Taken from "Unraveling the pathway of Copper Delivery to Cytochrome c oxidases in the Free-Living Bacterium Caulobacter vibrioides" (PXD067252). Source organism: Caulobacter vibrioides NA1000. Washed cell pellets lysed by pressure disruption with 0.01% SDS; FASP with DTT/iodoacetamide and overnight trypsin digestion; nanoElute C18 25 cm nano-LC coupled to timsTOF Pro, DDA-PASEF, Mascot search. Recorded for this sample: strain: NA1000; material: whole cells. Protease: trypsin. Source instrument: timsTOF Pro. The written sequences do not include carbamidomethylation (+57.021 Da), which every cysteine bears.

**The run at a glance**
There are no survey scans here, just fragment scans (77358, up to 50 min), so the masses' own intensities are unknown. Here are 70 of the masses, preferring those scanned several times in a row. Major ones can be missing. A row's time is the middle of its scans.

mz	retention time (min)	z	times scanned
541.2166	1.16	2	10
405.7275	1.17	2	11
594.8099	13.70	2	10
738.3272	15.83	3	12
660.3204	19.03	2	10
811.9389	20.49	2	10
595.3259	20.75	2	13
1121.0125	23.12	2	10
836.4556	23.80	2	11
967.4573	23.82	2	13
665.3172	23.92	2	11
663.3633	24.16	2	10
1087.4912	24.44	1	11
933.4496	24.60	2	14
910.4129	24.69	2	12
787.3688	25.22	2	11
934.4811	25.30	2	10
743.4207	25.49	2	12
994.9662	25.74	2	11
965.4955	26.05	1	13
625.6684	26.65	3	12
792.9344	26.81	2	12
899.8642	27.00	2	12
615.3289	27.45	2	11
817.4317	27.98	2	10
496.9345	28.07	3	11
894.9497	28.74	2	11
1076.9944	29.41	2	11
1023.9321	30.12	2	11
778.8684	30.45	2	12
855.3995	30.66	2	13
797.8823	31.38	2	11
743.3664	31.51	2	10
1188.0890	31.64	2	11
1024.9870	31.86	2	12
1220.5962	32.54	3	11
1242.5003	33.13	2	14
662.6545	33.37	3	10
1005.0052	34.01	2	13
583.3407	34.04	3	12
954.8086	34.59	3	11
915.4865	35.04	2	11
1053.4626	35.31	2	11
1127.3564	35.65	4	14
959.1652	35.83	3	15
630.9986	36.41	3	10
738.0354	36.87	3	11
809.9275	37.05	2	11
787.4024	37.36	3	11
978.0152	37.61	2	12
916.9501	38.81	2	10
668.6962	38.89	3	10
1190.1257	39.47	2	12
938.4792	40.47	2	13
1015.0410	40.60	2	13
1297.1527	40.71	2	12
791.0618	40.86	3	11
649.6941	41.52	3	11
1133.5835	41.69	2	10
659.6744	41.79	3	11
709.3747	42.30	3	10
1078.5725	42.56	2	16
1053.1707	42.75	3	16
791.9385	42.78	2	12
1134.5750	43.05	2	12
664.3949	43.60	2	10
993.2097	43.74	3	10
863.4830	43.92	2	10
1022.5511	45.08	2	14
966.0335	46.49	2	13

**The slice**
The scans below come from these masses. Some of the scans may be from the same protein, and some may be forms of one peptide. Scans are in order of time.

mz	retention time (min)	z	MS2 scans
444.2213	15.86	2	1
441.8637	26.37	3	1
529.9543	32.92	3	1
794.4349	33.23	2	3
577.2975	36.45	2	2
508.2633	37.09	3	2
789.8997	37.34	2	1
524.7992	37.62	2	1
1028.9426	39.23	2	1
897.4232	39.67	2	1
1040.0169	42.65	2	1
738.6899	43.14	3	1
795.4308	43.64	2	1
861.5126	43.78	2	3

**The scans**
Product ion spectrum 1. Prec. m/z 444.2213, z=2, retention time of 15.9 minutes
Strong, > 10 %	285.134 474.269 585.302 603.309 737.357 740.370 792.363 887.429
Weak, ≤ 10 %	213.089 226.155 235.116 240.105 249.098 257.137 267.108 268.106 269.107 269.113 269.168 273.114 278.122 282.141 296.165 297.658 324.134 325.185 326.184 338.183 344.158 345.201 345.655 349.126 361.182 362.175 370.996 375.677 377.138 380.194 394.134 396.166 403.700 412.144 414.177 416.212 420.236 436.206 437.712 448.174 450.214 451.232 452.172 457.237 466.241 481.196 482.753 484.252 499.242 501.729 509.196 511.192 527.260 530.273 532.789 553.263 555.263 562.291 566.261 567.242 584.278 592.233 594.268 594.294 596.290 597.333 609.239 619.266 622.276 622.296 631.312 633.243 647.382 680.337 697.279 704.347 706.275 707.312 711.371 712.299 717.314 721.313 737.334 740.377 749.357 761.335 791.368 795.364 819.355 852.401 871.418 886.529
Annotation: y3 +ADR = 361.182, y4 +I = 474.269, y5 +E = 603.309, y6 +H = 740.370, b2 +FH = 285.134, b3 +E = 414.177, b4 +I = 527.260, y3-NH3 = 344.158, y4-NH3 = 457.237, y5-H2O = 585.302, y6-NH3^2 = 362.175, b3-H2O = 396.166, a2 = 257.137, int. HE-H2O = 249.098, int. HE = 267.108, int. HEI = 380.194, int. HEIA = 451.232
Top hit: FHEIADR, confident, 98%
From: DNA polymerase III subunit epsilon (dnaQ, A0A0H3C3K6)

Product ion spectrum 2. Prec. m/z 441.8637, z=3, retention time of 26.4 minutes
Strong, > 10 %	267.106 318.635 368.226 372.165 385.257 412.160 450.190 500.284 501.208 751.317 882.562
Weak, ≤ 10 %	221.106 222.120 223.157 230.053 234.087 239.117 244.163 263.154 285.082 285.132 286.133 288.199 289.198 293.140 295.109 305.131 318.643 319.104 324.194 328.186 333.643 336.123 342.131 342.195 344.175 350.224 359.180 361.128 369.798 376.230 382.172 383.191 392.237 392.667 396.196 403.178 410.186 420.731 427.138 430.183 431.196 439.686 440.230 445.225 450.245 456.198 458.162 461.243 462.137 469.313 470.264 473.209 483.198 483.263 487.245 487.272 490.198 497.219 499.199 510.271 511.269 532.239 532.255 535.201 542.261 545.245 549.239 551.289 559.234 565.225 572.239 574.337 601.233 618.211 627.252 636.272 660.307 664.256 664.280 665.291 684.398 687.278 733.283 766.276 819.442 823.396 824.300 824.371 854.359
Annotation: y2 +LR = 288.199, y3 +P = 385.257, y4 +D = 500.284, y5 +C = 660.307, y8^2 +HEY = 545.245, b3 +SFH = 372.165, b4 +E = 501.208, b5 +Y = 664.280, b6 +C = 824.300, y3-NH3 = 368.226, y4-NH3 = 483.263, b4-H2O = 483.198, a3 = 344.175, a4 = 473.209, a5 = 636.272
Top hit: SFHEYCDPLR, confident, 99%
From: DNA polymerase III subunit epsilon (dnaQ, A0A0H3C3K6)

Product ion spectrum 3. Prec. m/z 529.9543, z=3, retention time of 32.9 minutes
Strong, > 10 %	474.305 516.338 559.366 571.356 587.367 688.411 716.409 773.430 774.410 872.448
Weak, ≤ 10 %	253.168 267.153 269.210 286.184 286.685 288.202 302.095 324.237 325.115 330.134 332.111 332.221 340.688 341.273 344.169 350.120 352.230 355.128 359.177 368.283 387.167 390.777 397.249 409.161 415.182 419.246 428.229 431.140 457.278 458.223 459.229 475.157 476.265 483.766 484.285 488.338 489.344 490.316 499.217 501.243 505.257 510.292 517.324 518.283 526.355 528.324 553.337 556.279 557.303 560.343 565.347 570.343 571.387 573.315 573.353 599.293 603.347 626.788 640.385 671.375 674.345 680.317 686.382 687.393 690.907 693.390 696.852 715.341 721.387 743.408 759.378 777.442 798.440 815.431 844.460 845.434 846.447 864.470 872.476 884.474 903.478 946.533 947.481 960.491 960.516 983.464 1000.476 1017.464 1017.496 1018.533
Annotation: y2 +IR = 288.202, y4 +SV = 474.305, y5 +P = 571.356, y5^2 = 286.184, y6 +D = 686.382, y7 +E = 815.431, y8 +G = 872.448, y9^2 +E = 501.243, b4 = 516.338, b5 +A = 587.367, b6 +E = 716.409, b7 +G = 773.430, b9 +ED = 1017.496, y4-NH3 = 457.278, y5-H2O = 553.337, y9-H2O = 983.464, b2-NH3 = 253.168, b3-NH3 = 352.230, b5-NH3 = 570.343, b8-H2O = 884.474, b9-NH3 = 1000.476, a4 = 488.338, a6 = 688.411, int. EGED = 431.140
Top hit: RIVFAEGEDPSVIR, confident, 99%
From: NADP-dependent malic enzyme (CCNA_03663, A0A0H3CFK2)

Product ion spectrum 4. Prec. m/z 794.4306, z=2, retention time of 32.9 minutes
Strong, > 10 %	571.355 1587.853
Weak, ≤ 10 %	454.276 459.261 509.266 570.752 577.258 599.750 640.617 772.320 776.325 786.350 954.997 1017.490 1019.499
Annotation: y5 = 571.355, b9 = 1017.490, precursor = 1587.853
Top hit: RIVFAEGEDPSVIR, tentative, 60%
From: NADP-dependent malic enzyme (CCNA_03663, A0A0H3CFK2), if the peptide is right

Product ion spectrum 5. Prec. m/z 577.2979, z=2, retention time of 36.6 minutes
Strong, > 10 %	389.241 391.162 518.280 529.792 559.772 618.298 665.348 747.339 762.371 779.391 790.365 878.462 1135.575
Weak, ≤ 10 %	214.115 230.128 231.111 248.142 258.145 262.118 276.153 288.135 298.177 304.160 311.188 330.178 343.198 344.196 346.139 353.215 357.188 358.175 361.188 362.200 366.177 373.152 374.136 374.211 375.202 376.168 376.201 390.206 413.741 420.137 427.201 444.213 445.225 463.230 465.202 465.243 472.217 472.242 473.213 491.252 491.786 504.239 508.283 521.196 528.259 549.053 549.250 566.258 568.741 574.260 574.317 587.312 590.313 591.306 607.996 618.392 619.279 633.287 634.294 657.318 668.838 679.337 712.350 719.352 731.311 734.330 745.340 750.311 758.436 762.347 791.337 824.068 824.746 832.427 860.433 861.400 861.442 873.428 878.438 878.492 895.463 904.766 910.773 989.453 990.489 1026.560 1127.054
Annotation: y2 +EK = 276.153, y3 +L = 389.241, y4 +E = 518.280, y5 +F = 665.348, y6 +N = 779.391, y7 +V = 878.462, b3 +QFV = 375.202, b7 = 878.438, y2-H2O = 258.145, y6-NH3 = 762.371, y7-NH3 = 861.442, b3-H2O = 357.188, b3-NH3 = 358.175, b4-NH3 = 472.217, b5-H2O = 618.298, b5-NH3 = 619.279, b6-H2O = 747.339, b7-H2O = 860.433, a2 = 248.142, int. NF = 262.118, int. FVN = 361.188, int. NFE-H2O = 373.152, int. NFE = 391.162
Top hit: QFVNFELEK, confident, 99%
From: DNA polymerase III subunit epsilon (dnaQ, A0A0H3C3K6)

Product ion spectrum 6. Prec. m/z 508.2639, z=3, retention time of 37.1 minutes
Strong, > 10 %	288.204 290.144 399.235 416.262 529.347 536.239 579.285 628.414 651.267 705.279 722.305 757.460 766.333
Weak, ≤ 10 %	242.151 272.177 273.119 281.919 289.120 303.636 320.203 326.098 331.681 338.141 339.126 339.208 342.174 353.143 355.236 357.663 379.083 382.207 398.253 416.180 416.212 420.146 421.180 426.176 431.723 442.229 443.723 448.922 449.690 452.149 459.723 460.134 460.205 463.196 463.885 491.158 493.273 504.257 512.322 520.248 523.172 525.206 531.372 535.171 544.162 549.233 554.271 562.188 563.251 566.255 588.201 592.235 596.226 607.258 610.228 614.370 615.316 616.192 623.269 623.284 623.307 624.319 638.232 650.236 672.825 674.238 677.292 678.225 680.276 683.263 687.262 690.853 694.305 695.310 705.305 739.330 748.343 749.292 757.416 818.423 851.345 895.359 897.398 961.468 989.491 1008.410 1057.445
Annotation: none made
Top hit: unassigned

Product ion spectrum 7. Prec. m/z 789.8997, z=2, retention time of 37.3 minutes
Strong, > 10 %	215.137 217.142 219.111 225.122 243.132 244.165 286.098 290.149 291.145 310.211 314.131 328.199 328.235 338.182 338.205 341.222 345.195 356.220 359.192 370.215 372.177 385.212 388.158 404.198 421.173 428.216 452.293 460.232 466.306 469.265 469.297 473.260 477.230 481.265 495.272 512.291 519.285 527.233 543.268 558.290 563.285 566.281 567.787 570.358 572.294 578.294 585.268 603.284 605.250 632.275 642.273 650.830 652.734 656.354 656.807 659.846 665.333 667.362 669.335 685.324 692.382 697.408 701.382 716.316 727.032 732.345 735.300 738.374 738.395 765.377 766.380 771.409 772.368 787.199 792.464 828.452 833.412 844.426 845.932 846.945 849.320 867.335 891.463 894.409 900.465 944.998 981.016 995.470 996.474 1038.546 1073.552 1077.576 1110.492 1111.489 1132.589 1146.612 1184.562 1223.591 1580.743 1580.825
Annotation: y2 +PK = 244.165, y3 +D = 359.192, y5 +GF = 563.285, y7 +TT = 765.377, y8 +E = 894.409, y9 +T = 995.470, y10 +D = 1110.492, y11 +L = 1223.591, b2 +EI = 243.132, b3 +I = 356.220, b4 +L = 469.297, b10 = 1073.552, y11-H2O^2 = 603.284, b2-H2O = 225.122, b3-H2O = 338.205, b6-H2O = 667.362, a2 = 215.137, int. TGFD = 421.173, y9 iso1 = 996.474
Top hit: EIILDTETTGFDPK, confident, 99%
From: DNA polymerase III subunit epsilon (dnaQ, A0A0H3C3K6)

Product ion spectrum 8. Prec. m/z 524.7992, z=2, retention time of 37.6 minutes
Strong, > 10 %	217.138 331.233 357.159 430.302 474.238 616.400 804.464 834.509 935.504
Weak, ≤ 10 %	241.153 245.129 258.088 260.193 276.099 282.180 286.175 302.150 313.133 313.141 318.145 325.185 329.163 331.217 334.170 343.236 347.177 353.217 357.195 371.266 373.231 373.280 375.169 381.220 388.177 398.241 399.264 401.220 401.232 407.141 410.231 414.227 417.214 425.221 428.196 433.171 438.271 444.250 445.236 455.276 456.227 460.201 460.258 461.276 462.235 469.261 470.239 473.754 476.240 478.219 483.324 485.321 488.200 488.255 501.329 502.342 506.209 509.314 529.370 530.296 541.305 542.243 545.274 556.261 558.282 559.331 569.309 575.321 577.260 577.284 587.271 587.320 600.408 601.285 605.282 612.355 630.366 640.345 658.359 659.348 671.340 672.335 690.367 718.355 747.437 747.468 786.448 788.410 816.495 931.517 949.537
Annotation: y3 +LAK = 331.233, y4 +V = 430.302, y5 +V = 529.370, y6 +S = 616.400, y7 +M = 747.437, y8 +G = 804.464, y9 +M = 935.504, b2 +IM = 245.129, b3 +G = 302.150, b7 = 718.355, y8-H2O = 786.448, b6-H2O = 601.285, a2 = 217.138, a7 = 690.367, int. GMS-H2O = 258.088, int. GMS = 276.099, int. SVV = 286.175, int. MSV = 318.145, int. GMSV = 375.169, int. MGMS = 407.141, int. MSVV = 417.214
Top hit: IMGMSVVLAK, confident, 99%
From: NADP-dependent malic enzyme (CCNA_03663, A0A0H3CFK2)
Probably mixed in: TDSFVQILK, 2+, precursor 525.79. Ions: y3 = 373.280, y5 = 600.408, y7 = 834.509, y8 = 949.537

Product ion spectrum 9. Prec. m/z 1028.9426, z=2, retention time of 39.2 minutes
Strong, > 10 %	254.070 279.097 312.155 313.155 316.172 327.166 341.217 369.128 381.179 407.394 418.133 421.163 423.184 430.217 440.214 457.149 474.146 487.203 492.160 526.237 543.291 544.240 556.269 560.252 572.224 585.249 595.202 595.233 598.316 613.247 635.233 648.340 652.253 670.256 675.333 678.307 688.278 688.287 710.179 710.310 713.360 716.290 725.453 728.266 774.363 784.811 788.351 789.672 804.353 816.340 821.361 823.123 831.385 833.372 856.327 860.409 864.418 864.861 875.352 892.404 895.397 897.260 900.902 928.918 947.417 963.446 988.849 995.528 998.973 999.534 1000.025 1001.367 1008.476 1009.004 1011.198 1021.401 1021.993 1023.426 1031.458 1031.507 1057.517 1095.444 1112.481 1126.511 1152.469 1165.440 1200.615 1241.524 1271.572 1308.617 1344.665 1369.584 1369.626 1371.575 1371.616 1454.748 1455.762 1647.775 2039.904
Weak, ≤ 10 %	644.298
Annotation: y5 = 492.160, y7 +PV = 688.278, y8 +Q = 816.340, b3 +ILN = 341.217, b5 +MA = 543.291, b7 +M(+15.99)M = 821.361, b8 +A = 892.404, b9 +A = 963.446, b10 +Y = 1126.511, b11 +D = 1241.524, b12 +Q = 1369.584, y5-H2O = 474.146, y7-H2O = 670.256, b7-NH3 = 804.353
Top hit: ILNMAM(+15.99)MAAYDQPVDDGEG, tentative, 50% / ILNMAMM(+15.99)AAYDQPVDDGEG, tentative, 45%
The peaks do not settle the modification site.
From: NADP-dependent malic enzyme (CCNA_03663, A0A0H3CFK2)

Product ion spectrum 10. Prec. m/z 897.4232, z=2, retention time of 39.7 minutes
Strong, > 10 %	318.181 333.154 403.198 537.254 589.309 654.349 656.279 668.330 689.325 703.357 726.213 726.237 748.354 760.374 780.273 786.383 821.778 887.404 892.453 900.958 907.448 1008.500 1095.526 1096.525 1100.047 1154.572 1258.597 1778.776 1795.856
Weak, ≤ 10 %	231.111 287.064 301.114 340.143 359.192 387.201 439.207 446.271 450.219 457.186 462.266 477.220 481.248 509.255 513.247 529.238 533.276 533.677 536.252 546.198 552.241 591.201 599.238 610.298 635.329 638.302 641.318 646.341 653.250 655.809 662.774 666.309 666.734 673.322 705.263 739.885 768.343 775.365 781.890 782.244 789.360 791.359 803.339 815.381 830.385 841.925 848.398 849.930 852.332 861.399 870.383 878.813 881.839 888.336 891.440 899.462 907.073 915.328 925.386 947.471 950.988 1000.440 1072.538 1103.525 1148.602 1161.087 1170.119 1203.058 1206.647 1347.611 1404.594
Annotation: y5 = 589.309, y6 +N = 703.357, y7 +G = 760.374, y8 +F = 907.448, y9 +T = 1008.500, y10 +S = 1095.526, y11 +Y = 1258.597, y12^2 +S = 673.322, b3 +VAF = 318.181, b5 +MS = 536.252, b8 +YST = 887.404, y12-CH4SO^2 = 641.318, b7-H2O = 768.343, y10 iso1 = 1096.525
Top hit: VAFMSYSTFGNPM(+15.99)GLR, confident, 99%
From: NADP-dependent malic enzyme (CCNA_03663, A0A0H3CFK2)

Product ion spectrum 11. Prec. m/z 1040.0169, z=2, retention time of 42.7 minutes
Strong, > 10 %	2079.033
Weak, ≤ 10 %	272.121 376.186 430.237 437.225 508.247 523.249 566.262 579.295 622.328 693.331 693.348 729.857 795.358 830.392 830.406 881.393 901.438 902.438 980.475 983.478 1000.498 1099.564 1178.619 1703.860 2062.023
Annotation: y4 = 508.247, y5 +A = 579.295, y6 +N = 693.331, y7 +H = 830.392, y8 +A = 901.438, y9 +V = 1000.498, y10 +V = 1099.564, y16 = 1703.860, b3 +FLD = 376.186, b4 +F = 523.249, b5 +V = 622.328, b8 +GDS = 881.393, b9 +V = 980.475, b11 +VV = 1178.619, y9-NH3 = 983.478, precursor = 2079.033
Top hit: FLDFVGDSVVVAHNAAFDR, confident, 99%
From: DNA polymerase III subunit epsilon (dnaQ, A0A0H3C3K6)

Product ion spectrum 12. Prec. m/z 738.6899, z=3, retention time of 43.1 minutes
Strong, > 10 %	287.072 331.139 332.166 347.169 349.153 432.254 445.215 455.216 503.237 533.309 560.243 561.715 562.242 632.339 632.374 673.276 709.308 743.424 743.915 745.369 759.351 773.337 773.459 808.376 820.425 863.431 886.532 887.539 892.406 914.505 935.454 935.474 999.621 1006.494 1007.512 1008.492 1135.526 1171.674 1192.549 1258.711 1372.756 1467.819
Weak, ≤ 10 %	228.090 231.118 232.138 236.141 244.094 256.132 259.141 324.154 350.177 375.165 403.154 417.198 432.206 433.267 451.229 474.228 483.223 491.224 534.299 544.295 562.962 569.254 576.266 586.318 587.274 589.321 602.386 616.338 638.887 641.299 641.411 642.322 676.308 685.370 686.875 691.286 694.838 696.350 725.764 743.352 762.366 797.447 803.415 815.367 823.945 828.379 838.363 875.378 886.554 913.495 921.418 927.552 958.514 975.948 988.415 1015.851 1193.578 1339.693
Annotation: y4 = 432.254, y5 +T = 533.309, y6 +V = 632.374, y8 +GM = 820.425, y9 +D = 935.454, y10 +A = 1006.494, y11 +E = 1135.526, y12 +G = 1192.549, b3 +NSF = 349.153, b5 +AA = 491.224, b7 +SM = 709.308, b8 +V = 808.376, y2-NH3 = 259.141, y8-NH3 = 803.415, y14-H2O^2 = 694.838, b3-H2O = 331.139, b4-NH3 = 403.154, b6-H2O = 560.243, b7-H2O = 691.286, int. ADG = 244.094
Top hit: NSFAASMVTLGEADGMVTGVTR, confident, 99%
From: NADP-dependent malic enzyme (CCNA_03663, A0A0H3CFK2)

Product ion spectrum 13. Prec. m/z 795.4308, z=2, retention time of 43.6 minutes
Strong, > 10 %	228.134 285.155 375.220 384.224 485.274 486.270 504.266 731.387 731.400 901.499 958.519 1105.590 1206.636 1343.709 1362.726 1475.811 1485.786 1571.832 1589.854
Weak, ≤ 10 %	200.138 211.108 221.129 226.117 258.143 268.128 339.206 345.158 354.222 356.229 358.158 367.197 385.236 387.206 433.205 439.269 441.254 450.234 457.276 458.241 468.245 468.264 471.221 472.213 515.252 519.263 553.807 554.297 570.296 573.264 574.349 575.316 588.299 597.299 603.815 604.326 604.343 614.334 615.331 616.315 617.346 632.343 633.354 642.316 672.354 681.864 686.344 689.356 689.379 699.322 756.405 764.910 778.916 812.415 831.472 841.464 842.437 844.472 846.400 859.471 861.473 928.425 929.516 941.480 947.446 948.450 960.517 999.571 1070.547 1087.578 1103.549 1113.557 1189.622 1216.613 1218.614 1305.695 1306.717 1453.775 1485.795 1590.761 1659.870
Annotation: y3 +DIK = 375.220, y4 +E = 504.266, y5 +L = 617.346, y6 +N = 731.387, y7 +I = 844.472, y8 +G = 901.499, y9 +G = 958.519, y10 +F = 1105.590, y11 +T = 1206.636, y11^2 = 603.815, y12 +V = 1305.695, y13 +G = 1362.726, y13^2 = 681.864, y14 +I = 1475.811, b2 +NI = 228.134, b3 +G = 285.155, b4 +V = 384.224, b5 +T = 485.274, b6 +F = 632.343, b7 +G = 689.356, b9 +GI = 859.471, y9-NH3 = 941.480, y10-H2O = 1087.578, y11-NH3 = 1189.622, b2-NH3 = 211.108, b3-NH3 = 268.128, b4-NH3 = 367.197, b5-NH3 = 468.245, b6-H2O = 614.334, b9-H2O = 841.464, b9-NH3 = 842.437, a2 = 200.138, a4 = 356.229, a5 = 457.276, a6 = 604.343, a9 = 831.472, precursor = 1589.854, int. GVT = 258.143, int. LED = 358.158
Top hit: NIGVTFGGINLEDIK, confident, 99%
From: NADP-dependent malic enzyme (CCNA_03663, A0A0H3CFK2)

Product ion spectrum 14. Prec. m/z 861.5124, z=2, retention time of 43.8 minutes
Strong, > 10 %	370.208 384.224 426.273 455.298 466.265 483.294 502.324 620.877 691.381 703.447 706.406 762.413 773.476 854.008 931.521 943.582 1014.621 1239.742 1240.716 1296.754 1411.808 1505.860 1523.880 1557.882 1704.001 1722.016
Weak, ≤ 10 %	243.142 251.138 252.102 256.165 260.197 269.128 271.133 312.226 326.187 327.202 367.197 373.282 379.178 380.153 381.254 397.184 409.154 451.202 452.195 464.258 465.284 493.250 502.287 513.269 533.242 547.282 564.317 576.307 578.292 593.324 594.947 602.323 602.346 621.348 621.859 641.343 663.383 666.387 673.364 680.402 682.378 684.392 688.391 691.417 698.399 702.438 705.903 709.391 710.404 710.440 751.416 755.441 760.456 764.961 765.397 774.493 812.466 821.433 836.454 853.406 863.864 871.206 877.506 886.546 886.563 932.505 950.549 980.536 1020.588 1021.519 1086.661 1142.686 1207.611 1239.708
Annotation: y2 +IK = 260.197, y3 +L = 373.282, y4 +E = 502.324, y6 +SL = 702.438, y7 +A = 773.476, y8 +I = 886.563, y9 +G = 943.582, y10 +A = 1014.621, y12 +GA = 1142.686, y13 +P = 1239.742, y14 +G = 1296.754, y15^2 +N = 705.903, y16 +L = 1523.880, b3 +VVL = 312.226, b4 +N = 426.273, b5 +G = 483.294, b10 = 836.454, b12 +IA = 1020.588, y16-H2O = 1505.860, b5-H2O = 465.284, b5-NH3 = 466.265, b8-NH3 = 691.381, b9-NH3 = 762.413, b17-H2O = 1557.882, a5 = 455.298, precursor = 1722.016, int. VLN = 327.202, int. VLNG = 384.224
Top hit: VVLNGPGAAGIASLELIK, confident, 99%
From: NADP-dependent malic enzyme (CCNA_03663, A0A0H3CFK2)

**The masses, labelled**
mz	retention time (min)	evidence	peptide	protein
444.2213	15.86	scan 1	FHEIADR	dnaQ
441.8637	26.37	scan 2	SFHEYCDPLR	dnaQ
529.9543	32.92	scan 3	RIVFAEGEDPSVIR	NADP-dependent malic enzyme (A0A0H3CFK2)
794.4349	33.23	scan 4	RIVFAEGEDPSVIR (uncertain)	NADP-dependent malic enzyme (A0A0H3CFK2), if the peptide is right
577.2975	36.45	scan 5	QFVNFELEK	dnaQ
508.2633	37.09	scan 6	unknown	-
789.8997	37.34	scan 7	EIILDTETTGFDPK	dnaQ
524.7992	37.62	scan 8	IMGMSVVLAK	NADP-dependent malic enzyme (A0A0H3CFK2)
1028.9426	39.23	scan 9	ILNMAM(+15.99)MAAYDQPVDDGEG (site uncertain)	NADP-dependent malic enzyme (A0A0H3CFK2)
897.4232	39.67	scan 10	VAFMSYSTFGNPM(+15.99)GLR	NADP-dependent malic enzyme (A0A0H3CFK2)
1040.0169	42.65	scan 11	FLDFVGDSVVVAHNAAFDR	dnaQ
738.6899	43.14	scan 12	NSFAASMVTLGEADGMVTGVTR	NADP-dependent malic enzyme (A0A0H3CFK2)
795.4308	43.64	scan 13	NIGVTFGGINLEDIK	NADP-dependent malic enzyme (A0A0H3CFK2)
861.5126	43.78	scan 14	VVLNGPGAAGIASLELIK	NADP-dependent malic enzyme (A0A0H3CFK2)

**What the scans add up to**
- Scans 1, 2, 5, 7 and 11: 5 peptides of DNA polymerase III subunit epsilon (dnaQ, A0A0H3C3K6). These scans cover residues 4-17, 39-48 and 71-105 of its 237 residues.
- Scans 3, 8, 9, 10, 12, 13 and 14: 7 peptides of NADP-dependent malic enzyme (CCNA_03663, A0A0H3CFK2). These scans cover residues 135-149, 200-217, 453-466, 545-566, 587-596, 636-651 and 748-766 of its 766 residues. Scan 4 may belong here too.